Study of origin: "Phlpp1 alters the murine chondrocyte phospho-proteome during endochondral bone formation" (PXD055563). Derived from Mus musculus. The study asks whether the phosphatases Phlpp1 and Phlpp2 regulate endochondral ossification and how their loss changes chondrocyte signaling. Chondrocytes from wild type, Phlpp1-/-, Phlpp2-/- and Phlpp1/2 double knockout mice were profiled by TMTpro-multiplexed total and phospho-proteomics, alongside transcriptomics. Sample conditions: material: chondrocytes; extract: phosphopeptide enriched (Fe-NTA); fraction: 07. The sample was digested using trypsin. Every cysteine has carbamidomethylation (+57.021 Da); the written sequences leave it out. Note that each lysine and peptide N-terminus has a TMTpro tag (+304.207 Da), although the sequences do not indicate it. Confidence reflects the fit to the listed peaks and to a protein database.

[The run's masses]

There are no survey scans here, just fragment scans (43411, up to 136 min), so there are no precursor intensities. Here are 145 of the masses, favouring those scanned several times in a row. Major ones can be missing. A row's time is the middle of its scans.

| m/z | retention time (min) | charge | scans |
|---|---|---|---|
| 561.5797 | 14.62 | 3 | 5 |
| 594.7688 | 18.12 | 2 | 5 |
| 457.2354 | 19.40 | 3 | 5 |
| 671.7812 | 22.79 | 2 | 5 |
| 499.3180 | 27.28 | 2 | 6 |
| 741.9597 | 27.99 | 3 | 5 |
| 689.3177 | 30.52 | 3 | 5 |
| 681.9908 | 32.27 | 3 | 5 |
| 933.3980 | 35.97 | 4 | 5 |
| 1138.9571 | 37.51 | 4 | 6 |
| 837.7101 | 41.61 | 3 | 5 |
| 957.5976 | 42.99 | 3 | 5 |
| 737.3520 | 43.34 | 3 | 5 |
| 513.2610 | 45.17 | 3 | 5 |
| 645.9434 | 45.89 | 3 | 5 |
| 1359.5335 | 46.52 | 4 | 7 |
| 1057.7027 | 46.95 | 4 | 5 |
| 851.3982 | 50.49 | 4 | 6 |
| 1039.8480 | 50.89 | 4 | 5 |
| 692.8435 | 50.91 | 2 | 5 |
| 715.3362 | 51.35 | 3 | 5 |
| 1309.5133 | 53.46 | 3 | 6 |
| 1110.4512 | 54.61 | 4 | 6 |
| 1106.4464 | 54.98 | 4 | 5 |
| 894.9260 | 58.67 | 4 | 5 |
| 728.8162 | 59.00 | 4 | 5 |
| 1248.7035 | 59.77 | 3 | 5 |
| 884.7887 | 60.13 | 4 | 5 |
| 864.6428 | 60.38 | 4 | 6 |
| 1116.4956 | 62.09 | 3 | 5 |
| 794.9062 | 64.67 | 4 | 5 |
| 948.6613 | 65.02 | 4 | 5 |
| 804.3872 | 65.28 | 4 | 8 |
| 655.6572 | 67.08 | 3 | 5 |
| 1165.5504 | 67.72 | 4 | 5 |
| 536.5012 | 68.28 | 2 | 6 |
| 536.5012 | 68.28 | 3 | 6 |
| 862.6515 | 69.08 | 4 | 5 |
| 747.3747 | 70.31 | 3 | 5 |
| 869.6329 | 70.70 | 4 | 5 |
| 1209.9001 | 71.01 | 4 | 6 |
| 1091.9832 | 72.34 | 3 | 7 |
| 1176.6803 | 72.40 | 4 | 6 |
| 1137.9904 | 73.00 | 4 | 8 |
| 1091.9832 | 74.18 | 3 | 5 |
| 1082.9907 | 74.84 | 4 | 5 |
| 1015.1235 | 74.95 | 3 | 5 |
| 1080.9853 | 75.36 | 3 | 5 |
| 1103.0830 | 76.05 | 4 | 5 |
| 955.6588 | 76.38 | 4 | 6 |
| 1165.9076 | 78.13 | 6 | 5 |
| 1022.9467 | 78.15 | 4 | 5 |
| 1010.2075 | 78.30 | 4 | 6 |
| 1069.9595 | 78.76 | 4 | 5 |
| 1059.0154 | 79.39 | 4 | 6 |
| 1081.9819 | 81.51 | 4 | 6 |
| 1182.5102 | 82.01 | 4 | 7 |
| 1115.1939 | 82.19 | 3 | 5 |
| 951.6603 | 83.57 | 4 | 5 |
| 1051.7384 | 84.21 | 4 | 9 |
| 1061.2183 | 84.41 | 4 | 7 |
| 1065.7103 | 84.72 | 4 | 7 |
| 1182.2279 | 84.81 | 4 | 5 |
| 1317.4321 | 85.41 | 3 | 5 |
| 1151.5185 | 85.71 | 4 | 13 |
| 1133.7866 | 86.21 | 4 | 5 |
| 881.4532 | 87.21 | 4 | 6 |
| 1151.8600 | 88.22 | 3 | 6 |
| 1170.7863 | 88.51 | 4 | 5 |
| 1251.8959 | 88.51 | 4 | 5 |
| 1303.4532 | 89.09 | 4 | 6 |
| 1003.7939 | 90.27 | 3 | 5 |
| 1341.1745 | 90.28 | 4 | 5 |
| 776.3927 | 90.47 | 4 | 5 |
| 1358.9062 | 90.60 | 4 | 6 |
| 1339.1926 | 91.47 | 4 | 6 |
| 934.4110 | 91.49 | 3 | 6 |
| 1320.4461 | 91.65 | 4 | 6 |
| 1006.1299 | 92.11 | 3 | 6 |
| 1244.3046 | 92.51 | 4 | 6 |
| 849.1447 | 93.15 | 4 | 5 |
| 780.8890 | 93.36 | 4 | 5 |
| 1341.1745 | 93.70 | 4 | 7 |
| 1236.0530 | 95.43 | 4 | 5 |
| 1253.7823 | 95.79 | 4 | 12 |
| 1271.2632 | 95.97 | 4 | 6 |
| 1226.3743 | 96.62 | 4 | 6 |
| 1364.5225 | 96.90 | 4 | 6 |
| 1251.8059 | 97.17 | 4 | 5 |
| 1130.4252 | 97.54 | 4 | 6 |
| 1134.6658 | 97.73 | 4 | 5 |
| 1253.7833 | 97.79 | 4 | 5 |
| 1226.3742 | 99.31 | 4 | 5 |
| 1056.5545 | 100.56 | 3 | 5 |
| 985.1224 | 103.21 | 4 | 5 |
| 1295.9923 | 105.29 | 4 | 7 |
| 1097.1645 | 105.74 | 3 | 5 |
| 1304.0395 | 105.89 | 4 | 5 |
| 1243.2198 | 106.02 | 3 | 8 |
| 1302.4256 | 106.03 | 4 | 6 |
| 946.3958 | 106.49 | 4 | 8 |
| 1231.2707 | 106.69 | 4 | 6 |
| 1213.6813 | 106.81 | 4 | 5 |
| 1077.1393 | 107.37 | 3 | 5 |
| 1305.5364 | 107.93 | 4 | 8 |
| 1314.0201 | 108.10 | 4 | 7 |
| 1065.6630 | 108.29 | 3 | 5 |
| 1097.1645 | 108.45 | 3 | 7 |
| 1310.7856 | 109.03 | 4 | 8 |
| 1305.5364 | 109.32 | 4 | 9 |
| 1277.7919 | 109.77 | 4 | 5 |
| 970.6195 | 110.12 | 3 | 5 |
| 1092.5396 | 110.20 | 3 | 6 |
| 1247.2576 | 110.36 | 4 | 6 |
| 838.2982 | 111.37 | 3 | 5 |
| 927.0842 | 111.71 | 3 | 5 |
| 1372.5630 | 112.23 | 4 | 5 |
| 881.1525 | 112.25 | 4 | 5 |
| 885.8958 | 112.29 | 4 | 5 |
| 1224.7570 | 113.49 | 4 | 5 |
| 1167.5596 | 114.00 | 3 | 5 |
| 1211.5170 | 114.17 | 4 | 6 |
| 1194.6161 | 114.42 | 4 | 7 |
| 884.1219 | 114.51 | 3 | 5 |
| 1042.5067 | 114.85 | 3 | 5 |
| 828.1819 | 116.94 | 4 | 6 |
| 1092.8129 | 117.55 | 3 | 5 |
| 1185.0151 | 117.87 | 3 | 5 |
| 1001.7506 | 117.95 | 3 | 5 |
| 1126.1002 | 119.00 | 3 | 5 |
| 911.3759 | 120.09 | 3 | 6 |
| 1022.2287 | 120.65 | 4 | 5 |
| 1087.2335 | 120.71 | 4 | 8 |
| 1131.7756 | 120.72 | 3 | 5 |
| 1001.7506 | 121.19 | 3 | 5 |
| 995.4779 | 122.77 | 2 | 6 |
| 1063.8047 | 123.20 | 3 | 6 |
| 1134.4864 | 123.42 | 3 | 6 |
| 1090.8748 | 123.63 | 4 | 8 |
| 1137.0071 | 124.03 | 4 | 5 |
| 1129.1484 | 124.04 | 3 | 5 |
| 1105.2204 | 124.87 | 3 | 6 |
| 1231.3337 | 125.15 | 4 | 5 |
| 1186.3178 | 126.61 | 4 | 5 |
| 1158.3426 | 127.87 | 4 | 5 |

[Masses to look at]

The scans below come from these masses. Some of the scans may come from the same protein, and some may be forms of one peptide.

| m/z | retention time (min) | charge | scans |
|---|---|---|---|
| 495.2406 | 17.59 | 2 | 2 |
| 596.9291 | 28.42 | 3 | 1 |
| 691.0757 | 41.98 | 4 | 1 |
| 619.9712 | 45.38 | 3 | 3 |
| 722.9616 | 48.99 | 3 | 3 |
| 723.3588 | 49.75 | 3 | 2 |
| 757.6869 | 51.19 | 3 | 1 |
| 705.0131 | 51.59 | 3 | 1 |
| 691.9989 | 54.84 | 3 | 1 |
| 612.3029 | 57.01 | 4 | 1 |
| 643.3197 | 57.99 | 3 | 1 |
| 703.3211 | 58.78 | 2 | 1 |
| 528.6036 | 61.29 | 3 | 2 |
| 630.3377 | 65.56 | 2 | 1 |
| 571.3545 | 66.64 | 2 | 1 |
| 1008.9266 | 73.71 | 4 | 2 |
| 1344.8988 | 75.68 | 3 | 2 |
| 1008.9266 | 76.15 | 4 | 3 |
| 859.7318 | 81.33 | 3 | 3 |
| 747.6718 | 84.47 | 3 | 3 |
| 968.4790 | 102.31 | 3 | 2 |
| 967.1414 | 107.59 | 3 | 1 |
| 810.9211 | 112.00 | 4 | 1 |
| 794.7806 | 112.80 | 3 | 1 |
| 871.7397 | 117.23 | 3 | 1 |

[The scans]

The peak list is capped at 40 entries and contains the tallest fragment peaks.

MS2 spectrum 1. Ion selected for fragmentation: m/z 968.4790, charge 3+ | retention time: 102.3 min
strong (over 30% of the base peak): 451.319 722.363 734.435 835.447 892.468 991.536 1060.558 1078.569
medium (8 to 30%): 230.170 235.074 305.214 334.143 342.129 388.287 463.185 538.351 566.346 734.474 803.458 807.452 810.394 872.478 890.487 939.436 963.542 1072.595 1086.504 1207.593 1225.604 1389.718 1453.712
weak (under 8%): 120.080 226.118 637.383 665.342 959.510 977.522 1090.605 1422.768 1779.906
Labelled peaks:
mz,ion
451.319,y_1 +K
566.346,y_2 +D
637.383,y_3 +A
734.435,y_4 +P
665.342,b_4
722.363,b_5 +G
835.447,b_6 +L
892.468,b_7 +G
991.536,b_8 +V
1078.569,b_9 +S
1225.604,b_10 +M[+15.9949]
1453.712,b_12 +VE
803.458,y_5-H3PO4
890.487,y_6-H3PO4
977.522,y_7-H3PO4
1090.605,y_8-H3PO4
1060.558,b_9-H2O
1207.593,b_10-H2O
1389.718,b_12-CH4SO
807.452,a_6
963.542,a_8
235.074,SM[+15.9949] internal
334.143,VSM[+15.9949] internal
463.185,SM[+15.9949]VE internal
305.214,cleaved tag
Putative peptide: SESGGLGVSM[+15.9949]VEYVLSSS[+79.9663]PADK 0.95

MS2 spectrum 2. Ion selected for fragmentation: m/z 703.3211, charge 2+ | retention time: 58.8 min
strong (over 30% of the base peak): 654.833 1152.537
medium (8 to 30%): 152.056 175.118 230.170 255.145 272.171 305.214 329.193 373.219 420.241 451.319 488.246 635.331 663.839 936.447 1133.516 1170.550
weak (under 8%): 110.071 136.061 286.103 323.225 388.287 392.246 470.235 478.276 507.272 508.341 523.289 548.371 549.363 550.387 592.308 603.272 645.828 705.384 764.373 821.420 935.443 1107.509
Labelled peaks:
mz,ion
175.118,y_1 +R
272.171,y_2 +P
373.219,y_3 +T
488.246,y_4 +D
603.272,y_5 +D
392.246,b_1 +S
523.289,b_2 +M
255.145,y_2-NH3
470.235,y_4-H2O
592.308,b_3-H3PO4
705.384,b_4-H3PO4
935.443,b_6-H3PO4
305.214,cleaved tag
Putative peptide: SMS[+79.9663]IDDTPR 0.99

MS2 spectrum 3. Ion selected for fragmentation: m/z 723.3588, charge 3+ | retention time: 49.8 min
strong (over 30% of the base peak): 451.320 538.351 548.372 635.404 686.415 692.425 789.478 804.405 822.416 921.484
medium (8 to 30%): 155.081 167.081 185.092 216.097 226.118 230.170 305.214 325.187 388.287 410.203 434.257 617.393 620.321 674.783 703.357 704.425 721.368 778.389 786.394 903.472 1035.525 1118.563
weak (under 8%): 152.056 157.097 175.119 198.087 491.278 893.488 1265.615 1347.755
Labelled peaks:
mz,ion
451.320,y_1 +K
548.372,y_2 +P
635.404,y_3 +S
434.257,b_1 +E
491.278,b_2 +G
620.321,b_3 +E
721.368,b_4 +T
822.416,b_5 +T
921.484,b_6 +V
1035.525,b_7 +N
1265.615,b_9 +TE
617.393,y_3-H2O
704.425,y_4-H3PO4
703.357,b_4-H2O
804.405,b_5-H2O
903.472,b_6-H2O
1118.563,b_8-H2O
893.488,a_6
157.097,SP-CO internal
167.081,SP-H2O internal
185.092,SP internal
198.087,NT-H2O internal
216.097,NT internal
305.214,cleaved tag
Putative peptide: EGETTVNTETS[+79.9663]SPK 0.55 / EGETTVNTETSS[+79.9663]PK 0.35 / EGETTVNTET[+79.9663]SSPK 0.05

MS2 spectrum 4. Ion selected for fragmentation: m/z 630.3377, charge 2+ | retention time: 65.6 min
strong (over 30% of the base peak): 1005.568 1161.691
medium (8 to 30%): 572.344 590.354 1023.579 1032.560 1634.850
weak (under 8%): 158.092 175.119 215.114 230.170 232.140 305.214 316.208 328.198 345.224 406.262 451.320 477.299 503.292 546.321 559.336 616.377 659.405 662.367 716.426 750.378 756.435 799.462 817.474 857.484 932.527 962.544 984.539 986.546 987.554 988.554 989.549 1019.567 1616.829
Labelled peaks:
mz,ion
175.119,y_1 +R
232.140,y_2 +G
345.224,y_3 +L
503.292,y_5 +GT
616.377,y_6 +I
406.262,b_1 +T
477.299,b_2 +A
158.092,y_1-NH3
215.114,y_2-NH3
328.198,y_3-NH3
756.435,y_8-H3PO4
546.321,b_3-H3PO4
659.405,b_4-H3PO4
716.426,b_5-H3PO4
817.474,b_6-H3PO4
305.214,cleaved tag
Putative peptide: TAS[+79.9663]IGTLGR 0.90

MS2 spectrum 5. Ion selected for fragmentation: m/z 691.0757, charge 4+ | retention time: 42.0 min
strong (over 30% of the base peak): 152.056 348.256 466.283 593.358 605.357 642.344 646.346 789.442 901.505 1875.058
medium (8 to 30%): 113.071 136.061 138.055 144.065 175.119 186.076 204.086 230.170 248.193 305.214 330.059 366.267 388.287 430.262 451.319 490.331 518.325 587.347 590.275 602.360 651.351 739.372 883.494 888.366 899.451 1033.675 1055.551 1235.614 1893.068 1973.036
Labelled peaks: none
Putative peptide: none found

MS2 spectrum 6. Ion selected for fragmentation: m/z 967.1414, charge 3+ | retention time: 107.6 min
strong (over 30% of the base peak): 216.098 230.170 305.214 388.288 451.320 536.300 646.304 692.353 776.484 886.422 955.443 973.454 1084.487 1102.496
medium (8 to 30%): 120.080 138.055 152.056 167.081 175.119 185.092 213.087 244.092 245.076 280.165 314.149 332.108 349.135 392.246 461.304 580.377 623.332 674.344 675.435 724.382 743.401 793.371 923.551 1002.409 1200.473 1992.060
Labelled peaks:
mz,ion
349.135,y_3 +SQD
646.304,y_6 +PSI
793.371,y_7 +F
392.246,b_1 +S
536.300,b_3 +GS
623.332,b_4 +S
1002.409,b_7 +S[+79.9663]PD
244.092,y_2-H2O
245.076,y_2-NH3
332.108,y_3-NH3
692.353,b_5-H3PO4
1200.473,b_9-H2O
675.435,ELK internal
776.484,TELK internal
120.080,immonium F
305.214,cleaved tag
Putative peptide: SGSSS[+79.9663]PDSEITELKFPSISQD 0.90

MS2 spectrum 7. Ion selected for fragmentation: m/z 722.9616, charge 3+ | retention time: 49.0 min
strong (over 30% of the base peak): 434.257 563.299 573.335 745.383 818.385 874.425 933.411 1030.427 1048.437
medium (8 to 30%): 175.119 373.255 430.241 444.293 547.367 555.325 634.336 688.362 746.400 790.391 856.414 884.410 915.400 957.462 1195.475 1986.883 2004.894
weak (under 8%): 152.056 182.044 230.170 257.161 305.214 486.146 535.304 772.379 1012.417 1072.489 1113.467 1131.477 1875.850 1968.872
Labelled peaks:
mz,ion
175.119,y_1 +R
373.255,y_3 +VV
444.293,y_4 +A
573.335,y_5 +E
688.362,y_6 +D
745.383,y_7 +G
874.425,y_8 +E
434.257,b_1 +E
563.299,b_2 +E
634.336,b_3 +A
257.161,y_2-NH3
555.325,y_5-H2O
856.414,y_8-H2O
957.462,y_9-CH4SO
1072.489,y_10-CH4SO
818.385,b_5-H3PO4
933.411,b_6-H3PO4
1048.437,b_7-H3PO4
1195.475,b_8-H3PO4
535.304,a_2
305.214,cleaved tag
Putative peptide: EEAS[+79.9663]DDDM[+15.9949]EGDEAVVR 0.99

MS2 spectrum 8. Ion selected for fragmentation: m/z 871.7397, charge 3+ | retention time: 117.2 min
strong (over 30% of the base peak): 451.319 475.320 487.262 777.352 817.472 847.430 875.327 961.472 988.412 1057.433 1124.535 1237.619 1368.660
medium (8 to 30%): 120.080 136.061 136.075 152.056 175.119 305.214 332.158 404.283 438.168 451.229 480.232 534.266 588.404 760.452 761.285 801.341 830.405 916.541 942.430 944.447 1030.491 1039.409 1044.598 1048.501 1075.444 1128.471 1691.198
Labelled peaks:
mz,ion
175.119,y_1 +R
451.229,y_3 +FE
847.430,y_7
961.472,y_8 +N
1124.535,y_9 +Y
1237.619,y_10 +L
1368.660,y_11 +M
761.285,b_3 +S[+79.9663]CE
875.327,b_4 +N
988.412,b_5 +L
1075.444,b_6 +S
830.405,y_7-NH3
944.447,y_8-NH3
534.266,b_2-H3PO4
777.352,b_4-H3PO4
1057.433,b_6-H2O
1048.501,b_7-H3PO4
1128.471,b_7-H2O
120.080,immonium F
136.075,immonium Y
305.214,cleaved tag
Putative peptide: S[+79.9663]CENLSAVMLYNPGLEFER 0.99

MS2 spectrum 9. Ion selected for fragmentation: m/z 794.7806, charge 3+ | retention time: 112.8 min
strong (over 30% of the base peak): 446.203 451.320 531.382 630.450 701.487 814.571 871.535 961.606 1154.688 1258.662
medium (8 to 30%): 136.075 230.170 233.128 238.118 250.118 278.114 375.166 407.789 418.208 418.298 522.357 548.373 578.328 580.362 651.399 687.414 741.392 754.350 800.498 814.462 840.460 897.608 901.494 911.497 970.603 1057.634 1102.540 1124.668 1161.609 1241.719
Labelled peaks:
mz,ion
451.320,y_1 +K
522.357,y_2 +A
651.399,y_3 +E
814.462,y_4 +Y
901.494,y_5 +S
1161.609,y_7 +PY
1258.662,y_8 +P
418.298,b_1 +L
531.382,b_2 +I
630.450,b_3 +V
701.487,b_4 +A
814.571,b_5 +L
961.606,b_6 +M[+15.9949]
1124.668,b_7 +Y
897.608,b_6-CH4SO
136.075,immonium Y
Putative peptide: LIVALM[+15.9949]YPPYSYEAK 0.99

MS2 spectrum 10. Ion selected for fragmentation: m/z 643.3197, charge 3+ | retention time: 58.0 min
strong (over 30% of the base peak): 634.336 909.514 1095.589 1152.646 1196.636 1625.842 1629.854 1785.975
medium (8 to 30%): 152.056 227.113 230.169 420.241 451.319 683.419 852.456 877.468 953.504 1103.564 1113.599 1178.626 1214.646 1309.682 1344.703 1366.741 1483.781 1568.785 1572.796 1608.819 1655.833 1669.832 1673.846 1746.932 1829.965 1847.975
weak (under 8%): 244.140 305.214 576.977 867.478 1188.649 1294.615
Labelled peaks:
mz,ion
1294.615,y_10
420.241,b_1 +D
634.336,b_3 +VD
877.468,b_5 +SR
1103.564,b_7 +PE
1344.703,b_9 +IQ
953.504,y_8-H3PO4
1196.636,y_10-H3PO4
1483.781,b_10-NH3
305.214,cleaved tag
Putative peptide: DVDSRPEIQRLDT[+79.9663] 0.90

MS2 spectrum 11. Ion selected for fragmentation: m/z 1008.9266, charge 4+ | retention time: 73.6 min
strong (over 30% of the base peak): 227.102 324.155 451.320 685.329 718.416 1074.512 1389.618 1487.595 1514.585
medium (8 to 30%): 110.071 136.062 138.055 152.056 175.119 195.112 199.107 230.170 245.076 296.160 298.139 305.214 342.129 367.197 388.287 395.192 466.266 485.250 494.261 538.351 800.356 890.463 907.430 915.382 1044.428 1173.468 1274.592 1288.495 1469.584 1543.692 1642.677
Labelled peaks:
mz,ion
175.119,y_1 +R
485.250,y_3 +YF
685.329,y_5 +AE
800.356,y_6 +D
915.382,y_7 +D
1044.428,y_8 +E
1173.468,y_9 +E
1288.495,y_10 +D
1514.585,y_12 +PE
718.416,b_4
890.463,b_6 +GD
1487.595,b_11
1074.512,b_8-H3PO4
1274.592,b_10-H3PO4
1389.618,b_11-H3PO4
1469.584,b_11-H2O
1543.692,b_13-H3PO4
195.112,PP internal
199.107,PE-CO internal
227.102,PE internal
245.076,ED internal
298.139,PEA internal
324.155,PPE internal
342.129,EDP internal
395.192,APPE internal
494.261,PPEAV internal
305.214,cleaved tag
Putative peptide: ARADGDS[+79.9663]DAEDPGAPPEAVGAGQPEDEEDDAEYFR 0.90

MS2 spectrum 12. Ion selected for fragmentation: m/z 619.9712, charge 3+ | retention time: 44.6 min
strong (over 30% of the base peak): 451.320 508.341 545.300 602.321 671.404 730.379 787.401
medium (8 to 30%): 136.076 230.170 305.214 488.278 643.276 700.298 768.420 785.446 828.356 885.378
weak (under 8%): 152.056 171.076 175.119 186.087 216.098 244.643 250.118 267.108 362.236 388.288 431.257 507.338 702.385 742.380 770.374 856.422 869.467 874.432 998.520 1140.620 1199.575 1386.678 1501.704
Labelled peaks:
mz,ion
451.320,y_1 +K
508.341,y_2 +G
671.404,y_3 +Y
785.446,y_4 +N
362.236,b_1 +G
643.276,b_4 +S[+79.9663]GG
700.298,b_5 +G
828.356,b_6 +Q
885.378,b_7 +G
768.420,y_4-NH3
869.467,y_5-NH3
431.257,b_2-H3PO4
488.278,b_3-H3PO4
545.300,b_4-H3PO4
602.321,b_5-H3PO4
730.379,b_6-H3PO4
787.401,b_7-H3PO4
874.432,b_8-H3PO4
186.087,GQ internal
216.098,TN internal
136.076,immonium Y
305.214,cleaved tag
Putative peptide: GS[+79.9663]GGGQGSTNYGK 0.99

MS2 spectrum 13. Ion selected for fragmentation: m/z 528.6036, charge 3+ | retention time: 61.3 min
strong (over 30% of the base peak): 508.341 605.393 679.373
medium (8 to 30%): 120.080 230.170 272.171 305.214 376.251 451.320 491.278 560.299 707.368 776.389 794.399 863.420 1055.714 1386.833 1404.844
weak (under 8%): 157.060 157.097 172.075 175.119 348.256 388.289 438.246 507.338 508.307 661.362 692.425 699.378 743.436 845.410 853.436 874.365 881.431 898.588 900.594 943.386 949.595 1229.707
Labelled peaks:
mz,ion
451.320,y_1 +K
508.341,y_2 +G
605.393,y_3 +P
692.425,y_4 +S
376.251,b_1 +A
491.278,b_2 +D
560.299,b_3-H3PO4
707.368,b_4-H3PO4
794.399,b_5-H3PO4
874.365,b_5-H2O
881.431,b_6-H3PO4
348.256,a_1
120.080,immonium F
305.214,cleaved tag
Putative peptide: ADS[+79.9663]FSSPGK 0.98

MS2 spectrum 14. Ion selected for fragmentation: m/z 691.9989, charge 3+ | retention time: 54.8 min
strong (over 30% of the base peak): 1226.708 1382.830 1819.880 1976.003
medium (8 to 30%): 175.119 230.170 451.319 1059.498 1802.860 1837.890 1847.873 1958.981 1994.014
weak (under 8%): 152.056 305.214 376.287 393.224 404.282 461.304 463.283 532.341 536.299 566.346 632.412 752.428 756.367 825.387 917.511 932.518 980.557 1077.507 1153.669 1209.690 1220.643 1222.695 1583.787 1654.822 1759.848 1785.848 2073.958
Labelled peaks:
mz,ion
175.119,y_1 +R
393.224,y_3 +AF
756.367,y_6 +FSE
536.299,b_3 +SSG
917.511,b_6 +PQR
825.387,y_7-H3PO4
1059.498,y_9-H3PO4
1220.643,b_9-H3PO4
1583.787,b_12-H3PO4
1654.822,b_13-H3PO4
305.214,cleaved tag
Putative peptide: SSGPQRPHS[+79.9663]FSEAFR 0.90

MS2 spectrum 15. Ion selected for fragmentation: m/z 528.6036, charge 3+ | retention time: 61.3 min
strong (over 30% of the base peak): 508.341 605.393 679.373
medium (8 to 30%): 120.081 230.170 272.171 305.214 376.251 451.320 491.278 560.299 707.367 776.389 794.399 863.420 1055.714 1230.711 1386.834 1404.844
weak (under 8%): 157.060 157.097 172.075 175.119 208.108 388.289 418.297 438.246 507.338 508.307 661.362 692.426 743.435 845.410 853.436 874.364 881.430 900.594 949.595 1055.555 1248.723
Same precursor as scan 13 and at about the same time. Shared peaks include scan 13's b_1, b_2, y_1, y_2, y_3 and y_4.
Labelled peaks:
mz,ion
451.320,y_1 +K
508.341,y_2 +G
605.393,y_3 +P
692.426,y_4 +S
376.251,b_1 +A
491.278,b_2 +D
560.299,b_3-H3PO4
707.367,b_4-H3PO4
794.399,b_5-H3PO4
874.364,b_5-H2O
881.430,b_6-H3PO4
120.081,immonium F
305.214,cleaved tag
Putative peptide: ADS[+79.9663]FSSPGK 0.98

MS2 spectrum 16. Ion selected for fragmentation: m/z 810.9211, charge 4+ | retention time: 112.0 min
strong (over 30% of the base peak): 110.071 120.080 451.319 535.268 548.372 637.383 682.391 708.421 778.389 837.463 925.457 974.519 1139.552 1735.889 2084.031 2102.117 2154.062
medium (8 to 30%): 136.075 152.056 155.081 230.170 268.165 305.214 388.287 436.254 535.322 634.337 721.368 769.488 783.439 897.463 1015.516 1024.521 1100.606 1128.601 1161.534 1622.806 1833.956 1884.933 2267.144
Labelled peaks:
mz,ion
451.319,y_1 +K
637.383,y_3 +GE
708.421,y_4 +A
837.463,y_5 +E
974.519,y_6 +H
1622.806,y_12
1735.889,y_13 +L
2102.117,y_17
535.268,b_2 +DD
634.337,b_3 +V
721.368,b_4 +S
778.389,b_5 +G
925.457,b_6 +F
1024.521,b_7 +V
1139.552,b_8 +D
2154.062,b_18
2267.144,b_19 +L
897.463,a_6
155.081,PG internal
268.165,PGL internal
110.071,immonium H
120.080,immonium F
305.214,cleaved tag
Putative peptide: DDVSGFVDPGLVLQDAQALHEAGEK, carrying a sodium ion in place of a proton (+21.982 Da) at an undetermined site 0.90

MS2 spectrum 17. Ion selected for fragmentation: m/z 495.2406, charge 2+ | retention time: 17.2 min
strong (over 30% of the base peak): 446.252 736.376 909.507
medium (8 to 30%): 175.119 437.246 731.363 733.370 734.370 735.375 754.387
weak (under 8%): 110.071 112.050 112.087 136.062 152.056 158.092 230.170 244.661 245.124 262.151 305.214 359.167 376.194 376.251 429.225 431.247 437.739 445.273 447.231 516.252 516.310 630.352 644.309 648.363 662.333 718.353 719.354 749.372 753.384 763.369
Labelled peaks: none
Putative peptide: no confident match

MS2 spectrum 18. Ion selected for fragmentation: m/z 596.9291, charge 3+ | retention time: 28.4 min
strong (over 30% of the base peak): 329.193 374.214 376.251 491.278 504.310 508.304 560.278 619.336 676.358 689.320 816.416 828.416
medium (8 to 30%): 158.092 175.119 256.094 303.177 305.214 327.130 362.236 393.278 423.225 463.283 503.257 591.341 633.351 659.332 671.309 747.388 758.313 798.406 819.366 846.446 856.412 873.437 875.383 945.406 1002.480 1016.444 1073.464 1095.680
Labelled peaks:
mz,ion
175.119,y_1 +R
303.177,y_3 +GA
374.214,y_4 +A
503.257,y_5 +E
560.278,y_6 +G
689.320,y_7 +E
875.383,y_9 +GE
362.236,b_1 +G
491.278,b_2 +E
619.336,b_3 +Q
676.358,b_4 +G
747.388,b_5 +A
158.092,y_1-NH3
671.309,y_7-H2O
659.332,b_4-NH3
816.416,b_6-H3PO4
873.437,b_7-H3PO4
1002.480,b_8-H3PO4
463.283,a_2
591.341,a_3
305.214,cleaved tag
Putative peptide: GEQGAS[+79.9663]GEEGEAGAR 0.99

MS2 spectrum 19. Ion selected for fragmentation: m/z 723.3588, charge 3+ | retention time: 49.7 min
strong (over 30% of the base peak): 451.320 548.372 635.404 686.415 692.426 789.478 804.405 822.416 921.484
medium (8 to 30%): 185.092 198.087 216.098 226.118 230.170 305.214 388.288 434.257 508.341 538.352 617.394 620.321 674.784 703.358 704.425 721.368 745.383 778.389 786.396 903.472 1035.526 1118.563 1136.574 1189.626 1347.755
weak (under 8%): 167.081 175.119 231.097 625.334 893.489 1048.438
Labelled peaks:
mz,ion
451.320,y_1 +K
548.372,y_2 +P
635.404,y_3 +S
434.257,b_1 +E
620.321,b_3 +GE
721.368,b_4 +T
822.416,b_5 +T
921.484,b_6 +V
1035.526,b_7 +N
1136.574,b_8 +T
617.394,y_3-H2O
704.425,y_4-H3PO4
703.358,b_4-H2O
804.405,b_5-H2O
903.472,b_6-H2O
1118.563,b_8-H2O
893.489,a_6
167.081,SP-H2O internal
185.092,SP internal
198.087,NT-H2O internal
216.098,NT internal
231.097,ET internal
305.214,cleaved tag
Putative peptide: EGETTVNTETS[+79.9663]SPK 0.55 / EGETTVNTETSS[+79.9663]PK 0.35 / EGETTVNTET[+79.9663]SSPK 0.05

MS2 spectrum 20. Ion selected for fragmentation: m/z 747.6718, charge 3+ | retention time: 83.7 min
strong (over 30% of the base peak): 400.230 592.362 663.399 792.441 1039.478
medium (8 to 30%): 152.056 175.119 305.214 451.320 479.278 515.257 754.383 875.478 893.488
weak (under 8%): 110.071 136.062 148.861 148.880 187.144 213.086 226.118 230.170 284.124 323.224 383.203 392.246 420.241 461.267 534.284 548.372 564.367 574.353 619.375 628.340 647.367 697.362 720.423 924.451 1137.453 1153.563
Labelled peaks:
mz,ion
175.119,y_1 +R
400.230,y_3 +PQ
515.257,y_4 +D
628.340,y_5 +L
392.246,b_1 +S
479.278,b_2 +S
592.362,b_3 +L
663.399,b_4 +A
792.441,b_5 +E
893.488,b_6 +T
383.203,y_3-NH3
697.362,y_6-H3PO4
754.383,y_7-H3PO4
1137.453,y_10-H3PO4
461.267,b_2-H2O
574.353,b_3-H2O
875.478,b_6-H2O
564.367,a_3
213.086,DP internal
226.118,PQ internal
305.214,cleaved tag
Putative peptide: SSLAETLDS[+79.9663]TGS[+79.9663]LDPQR 0.70 / SSLAETLDST[+79.9663]GS[+79.9663]LDPQR 0.25

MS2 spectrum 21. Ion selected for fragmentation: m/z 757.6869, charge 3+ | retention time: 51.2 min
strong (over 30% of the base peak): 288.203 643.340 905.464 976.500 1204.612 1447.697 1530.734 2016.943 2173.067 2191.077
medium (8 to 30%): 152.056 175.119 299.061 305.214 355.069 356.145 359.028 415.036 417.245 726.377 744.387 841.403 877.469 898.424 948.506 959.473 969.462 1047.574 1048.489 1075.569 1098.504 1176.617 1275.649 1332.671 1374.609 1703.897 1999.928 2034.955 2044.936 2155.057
Labelled peaks:
mz,ion
175.119,y_1 +R
288.203,y_2 +L
417.245,y_3 +E
643.340,y_5 +PE
905.464,b_5
976.500,b_6 +A
1075.569,b_7 +V
1204.612,b_8 +E
1275.649,b_9 +A
1332.671,b_10 +G
1447.697,b_11 +D
726.377,y_6-H3PO4
841.403,y_7-H3PO4
898.424,y_8-H3PO4
969.462,y_9-H3PO4
1098.504,y_10-H3PO4
959.473,b_6-NH3
1530.734,b_12-H3PO4
877.469,a_5
948.506,a_6
1047.574,a_7
1176.617,a_8
356.145,PEE internal
305.214,cleaved tag
Putative peptide: REEGEAVEAGDT[+79.9663]PEELR 0.99

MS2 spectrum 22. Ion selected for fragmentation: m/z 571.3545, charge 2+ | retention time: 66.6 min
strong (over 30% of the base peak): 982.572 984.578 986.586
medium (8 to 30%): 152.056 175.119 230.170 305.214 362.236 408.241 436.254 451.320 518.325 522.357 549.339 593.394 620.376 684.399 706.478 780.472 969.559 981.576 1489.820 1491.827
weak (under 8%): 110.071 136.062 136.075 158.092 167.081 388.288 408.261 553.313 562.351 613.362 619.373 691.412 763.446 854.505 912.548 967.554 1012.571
Labelled peaks:
mz,ion
175.119,y_1 +R
780.472,y_8
362.236,b_1 +G
613.362,b_4 +PPG
684.399,b_5 +A
854.505,b_7 +LG
158.092,y_1-NH3
763.446,y_8-NH3
562.351,precursor-H2O^2+
305.214,cleaved tag
Putative peptide: GPPGALGLR 0.90

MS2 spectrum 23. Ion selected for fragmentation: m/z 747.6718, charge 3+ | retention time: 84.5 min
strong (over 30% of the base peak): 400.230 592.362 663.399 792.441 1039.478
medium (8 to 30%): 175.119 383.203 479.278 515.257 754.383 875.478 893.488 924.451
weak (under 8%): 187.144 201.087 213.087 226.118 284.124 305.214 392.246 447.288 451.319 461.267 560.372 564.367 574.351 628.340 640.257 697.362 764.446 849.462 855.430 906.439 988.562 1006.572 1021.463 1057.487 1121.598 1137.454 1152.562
Labelled peaks:
mz,ion
175.119,y_1 +R
400.230,y_3 +PQ
515.257,y_4 +D
628.340,y_5 +L
392.246,b_1 +S
479.278,b_2 +S
592.362,b_3 +L
663.399,b_4 +A
792.441,b_5 +E
893.488,b_6 +T
1006.572,b_7 +L
1121.598,b_8 +D
383.203,y_3-NH3
697.362,y_6-H3PO4
754.383,y_7-H3PO4
855.430,y_8-H3PO4
1137.454,y_10-H3PO4
461.267,b_2-H2O
574.351,b_3-H2O
875.478,b_6-H2O
988.562,b_7-H2O
564.367,a_3
764.446,a_5
201.087,AE internal
213.087,DP internal
226.118,PQ internal
305.214,cleaved tag
Putative peptide: SSLAETLDS[+79.9663]TGS[+79.9663]LDPQR 0.98

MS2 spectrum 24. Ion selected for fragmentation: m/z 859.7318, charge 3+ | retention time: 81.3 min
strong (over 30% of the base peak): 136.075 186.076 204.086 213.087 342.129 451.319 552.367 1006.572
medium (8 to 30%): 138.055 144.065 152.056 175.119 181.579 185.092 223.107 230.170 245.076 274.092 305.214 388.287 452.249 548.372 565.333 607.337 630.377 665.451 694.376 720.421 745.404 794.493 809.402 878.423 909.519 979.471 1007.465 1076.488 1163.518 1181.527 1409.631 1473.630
Labelled peaks:
mz,ion
451.319,y_1 +K
552.367,y_2 +T
665.451,y_3 +L
794.493,y_4 +E
909.519,y_5 +D
1006.572,y_6 +P
452.249,b_1 +M[+15.9949]
565.333,b_2 +L
694.376,b_3 +E
809.402,b_4 +D
630.377,b_3-CH4SO
745.404,b_4-CH4SO
878.423,b_5-H3PO4
1007.465,b_6-H3PO4
1181.527,b_8-H3PO4
1473.630,b_10-H3PO4
185.092,PD-CO internal
213.087,PD internal
245.076,ED internal
342.129,EPD internal
136.075,immonium Y
305.214,cleaved tag
Putative peptide: M[+15.9949]LEDS[+79.9663]ESSYEPDELTK 0.75 / M[+15.9949]LEDSESS[+79.9663]YEPDELTK 0.10 / M[+15.9949]LEDSES[+79.9663]SYEPDELTK 0.10

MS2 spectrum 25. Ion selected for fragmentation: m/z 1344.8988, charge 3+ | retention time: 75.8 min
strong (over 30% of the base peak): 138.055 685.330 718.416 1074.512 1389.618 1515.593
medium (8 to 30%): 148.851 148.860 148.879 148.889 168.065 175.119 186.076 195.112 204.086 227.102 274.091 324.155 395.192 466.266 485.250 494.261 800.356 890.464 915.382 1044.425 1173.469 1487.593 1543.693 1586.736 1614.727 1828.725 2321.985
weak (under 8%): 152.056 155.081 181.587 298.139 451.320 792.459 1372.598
The same neutral mass as scan 11, in a different charge state, but 2 min later. The peaks in common include scan 11's b_11, y_1, y_3, y_5, y_6, y_7, y_8 and y_9.
Labelled peaks:
mz,ion
175.119,y_1 +R
485.250,y_3 +YF
685.330,y_5 +AE
800.356,y_6 +D
915.382,y_7 +D
1044.425,y_8 +E
1173.469,y_9 +E
718.416,b_4
890.464,b_6 +GD
1487.593,b_11
1074.512,b_8-H3PO4
1389.618,b_11-H3PO4
1543.693,b_13-H3PO4
1614.727,b_14-H3PO4
155.081,PG internal
195.112,PP internal
227.102,PE internal
298.139,PEA internal
324.155,PPE internal
395.192,APPE internal
494.261,PPEAV internal
Putative peptide: ARADGDS[+79.9663]DAEDPGAPPEAVGAGQPEDEEDDAEYFR 0.90

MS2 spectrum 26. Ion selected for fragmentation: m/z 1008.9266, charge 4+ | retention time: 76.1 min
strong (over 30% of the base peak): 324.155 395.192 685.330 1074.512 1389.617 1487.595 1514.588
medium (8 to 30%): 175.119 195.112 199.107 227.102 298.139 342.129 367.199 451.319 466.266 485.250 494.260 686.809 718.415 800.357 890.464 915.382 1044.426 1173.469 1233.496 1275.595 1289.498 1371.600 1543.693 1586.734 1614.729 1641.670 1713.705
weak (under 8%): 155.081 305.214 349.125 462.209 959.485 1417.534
Same precursor as scan 11, but 3 min later. Recurring here: scan 11's y_1, y_3, y_5, y_6, y_7, y_8, y_9 and y_12.
Labelled peaks:
mz,ion
175.119,y_1 +R
485.250,y_3 +YF
685.330,y_5 +AE
800.357,y_6 +D
915.382,y_7 +D
1044.426,y_8 +E
1173.469,y_9 +E
1417.534,y_11 +ED
1514.588,y_12 +P
718.415,b_4
890.464,b_6 +GD
1487.595,b_11
1641.670,b_13 +PG
959.485,b_7-H3PO4
1074.512,b_8-H3PO4
1389.617,b_11-H3PO4
1543.693,b_13-H3PO4
1614.729,b_14-H3PO4
155.081,PG internal
195.112,PP internal
199.107,PE-CO internal
227.102,PE internal
298.139,PEA internal
324.155,PPE internal
342.129,EDP internal
395.192,APPE internal
494.260,PPEAV internal
305.214,cleaved tag
Putative peptide: ARADGDS[+79.9663]DAEDPGAPPEAVGAGQPEDEEDDAEYFR 0.90

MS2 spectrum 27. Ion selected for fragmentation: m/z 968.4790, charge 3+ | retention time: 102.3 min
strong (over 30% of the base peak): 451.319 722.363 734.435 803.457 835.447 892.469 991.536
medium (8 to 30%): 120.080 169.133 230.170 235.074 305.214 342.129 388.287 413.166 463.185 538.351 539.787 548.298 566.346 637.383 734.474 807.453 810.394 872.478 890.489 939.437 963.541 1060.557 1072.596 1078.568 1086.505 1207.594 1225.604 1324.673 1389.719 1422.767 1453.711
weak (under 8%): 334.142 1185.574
Same precursor as scan 1 and at about the same time. Shared peaks include that scan's b_8, b_9, b_10, b_12, y_1, y_2, y_3 and y_4.
Labelled peaks:
mz,ion
451.319,y_1 +K
566.346,y_2 +D
637.383,y_3 +A
734.435,y_4 +P
722.363,b_5
835.447,b_6 +L
892.469,b_7 +G
991.536,b_8 +V
1078.568,b_9 +S
1225.604,b_10 +M[+15.9949]
1324.673,b_11 +V
1453.711,b_12 +E
803.457,y_5-H3PO4
890.489,y_6-H3PO4
1060.557,b_9-H2O
1207.594,b_10-H2O
1389.719,b_12-CH4SO
807.453,a_6
963.541,a_8
235.074,SM[+15.9949] internal
334.142,VSM[+15.9949] internal
463.185,SM[+15.9949]VE internal
305.214,cleaved tag
Putative peptide: SESGGLGVSM[+15.9949]VEYVLSSS[+79.9663]PADK 0.90

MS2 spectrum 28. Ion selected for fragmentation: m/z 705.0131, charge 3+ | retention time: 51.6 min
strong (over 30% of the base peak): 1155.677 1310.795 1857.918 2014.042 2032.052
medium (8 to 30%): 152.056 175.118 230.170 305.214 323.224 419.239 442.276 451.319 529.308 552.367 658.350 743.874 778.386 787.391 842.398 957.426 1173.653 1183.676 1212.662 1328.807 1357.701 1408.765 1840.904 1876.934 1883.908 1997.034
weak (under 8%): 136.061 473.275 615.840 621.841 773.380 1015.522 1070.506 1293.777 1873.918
Labelled peaks:
mz,ion
175.118,y_1 +R
442.276,y_4 +PVA
529.308,y_5 +S
658.350,y_6 +E
773.380,y_7 +D
473.275,b_5^2+
1173.653,b_7 +ID
842.398,y_8-H3PO4
957.426,y_9-H3PO4
1070.506,y_10-H3PO4
621.841,b_8-H3PO4^2+
1357.701,b_9-H3PO4
743.874,b_10-H3PO4^2+
787.391,b_11-H3PO4^2+
305.214,cleaved tag
Putative peptide: RVQQEIDS[+79.9663]DESPVAR 0.99

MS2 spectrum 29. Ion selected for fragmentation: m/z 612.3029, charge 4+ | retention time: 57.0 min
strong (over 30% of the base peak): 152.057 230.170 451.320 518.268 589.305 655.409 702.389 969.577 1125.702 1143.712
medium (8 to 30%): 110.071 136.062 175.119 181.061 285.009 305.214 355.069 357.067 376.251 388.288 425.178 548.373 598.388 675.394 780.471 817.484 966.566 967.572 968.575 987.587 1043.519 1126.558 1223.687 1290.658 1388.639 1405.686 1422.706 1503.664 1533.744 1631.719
Labelled peaks:
mz,ion
175.119,y_1 +R
518.268,y_5
589.305,y_6 +A
702.389,y_7 +I
1043.519,b_6
1388.639,b_9 +TED
1503.664,b_10 +D
1631.719,b_11 +Q
817.484,b_5-H3PO4
1126.558,b_7-H2O
1290.658,b_9-H3PO4
1405.686,b_10-H3PO4
1533.744,b_11-H3PO4
305.214,cleaved tag
Putative peptide: SRTS[+79.9663]VQTEDDQLIAGQSAR 0.60 / SRT[+79.9663]SVQTEDDQLIAGQSAR 0.25 / S[+79.9663]RTSVQTEDDQLIAGQSAR 0.10

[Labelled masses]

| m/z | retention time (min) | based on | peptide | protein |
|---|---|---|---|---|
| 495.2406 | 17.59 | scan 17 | unknown | - |
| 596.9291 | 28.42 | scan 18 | GEQGAS[+79.9663]GEEGEAGAR | Col9a1 |
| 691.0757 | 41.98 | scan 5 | unknown | - |
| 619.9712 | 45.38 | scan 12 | GS[+79.9663]GGGQGSTNYGK | Hnrnpab |
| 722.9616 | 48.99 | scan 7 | EEAS[+79.9663]DDDM[+15.9949]EGDEAVVR | Snrnp200 |
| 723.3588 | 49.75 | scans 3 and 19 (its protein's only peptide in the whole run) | EGETTVNTETS[+79.9663]SPK (site uncertain) | Wnk3 (rests on one peptide) |
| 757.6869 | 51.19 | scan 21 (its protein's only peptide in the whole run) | REEGEAVEAGDT[+79.9663]PEELR | Ptpn23 (rests on one peptide) |
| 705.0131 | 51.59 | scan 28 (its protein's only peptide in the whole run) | RVQQEIDS[+79.9663]DESPVAR | Nhs (rests on one peptide) |
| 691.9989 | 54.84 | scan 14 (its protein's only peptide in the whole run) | SSGPQRPHS[+79.9663]FSEAFR | Cdc42bpg (rests on one peptide) |
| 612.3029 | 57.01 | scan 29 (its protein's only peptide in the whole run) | SRTS[+79.9663]VQTEDDQLIAGQSAR (site uncertain) | Ctnna1 (or a close relative) (rests on one peptide) |
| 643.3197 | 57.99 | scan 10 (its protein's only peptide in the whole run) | DVDSRPEIQRLDT[+79.9663] | Cmtm4 (rests on one peptide) |
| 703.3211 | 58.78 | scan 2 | SMS[+79.9663]IDDTPR | Dock7 |
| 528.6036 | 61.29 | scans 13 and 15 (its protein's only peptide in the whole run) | ADS[+79.9663]FSSPGK | Bltp3a (rests on one peptide) |
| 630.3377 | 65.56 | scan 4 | TAS[+79.9663]IGTLGR | Neo1 |
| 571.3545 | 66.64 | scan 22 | GPPGALGLR | Col9a1 |
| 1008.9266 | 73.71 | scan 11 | ARADGDS[+79.9663]DAEDPGAPPEAVGAGQPEDEEDDAEYFR | Ppan |
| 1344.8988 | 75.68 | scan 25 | ARADGDS[+79.9663]DAEDPGAPPEAVGAGQPEDEEDDAEYFR | Ppan |
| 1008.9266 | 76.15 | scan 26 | ARADGDS[+79.9663]DAEDPGAPPEAVGAGQPEDEEDDAEYFR | Ppan |
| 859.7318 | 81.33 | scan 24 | M[+15.9949]LEDS[+79.9663]ESSYEPDELTK (site uncertain) | Neo1 |
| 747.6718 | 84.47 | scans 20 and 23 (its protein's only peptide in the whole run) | SSLAETLDS[+79.9663]TGS[+79.9663]LDPQR | Slc23a2 (rests on one peptide) |
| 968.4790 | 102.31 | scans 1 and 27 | SESGGLGVSM[+15.9949]VEYVLSSS[+79.9663]PADK | Pum2 |
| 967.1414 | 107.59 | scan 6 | SGSSS[+79.9663]PDSEITELKFPSISQD | Ctps1 |
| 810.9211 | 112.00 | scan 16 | DDVSGFVDPGLVLQDAQALHEAGEK with a sodium ion in place of a proton (+21.982 Da) (unlocalised) | Anxa8 |
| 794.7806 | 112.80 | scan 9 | LIVALM[+15.9949]YPPYSYEAK | Anxa8 |
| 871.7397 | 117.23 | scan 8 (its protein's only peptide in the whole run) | S[+79.9663]CENLSAVMLYNPGLEFER | Kif16b (rests on one peptide) |

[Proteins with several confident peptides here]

- Scans 4 and 24: 2 peptides of Neogenin (Neo1, P97798). These scans cover residues 1430-1438 and 1459-1474 of its 1492 residues.
- Scans 9 and 16: 2 peptides of Annexin A8 (Anxa8, O35640). These scans cover residues 86-100 and 168-192 of its 327 residues.
- Scans 18 and 22: 2 peptides of Collagen alpha-1(IX) chain (Col9a1, Q8BSQ4). These scans cover residues 676-690 and 823-831 of its 921 residues.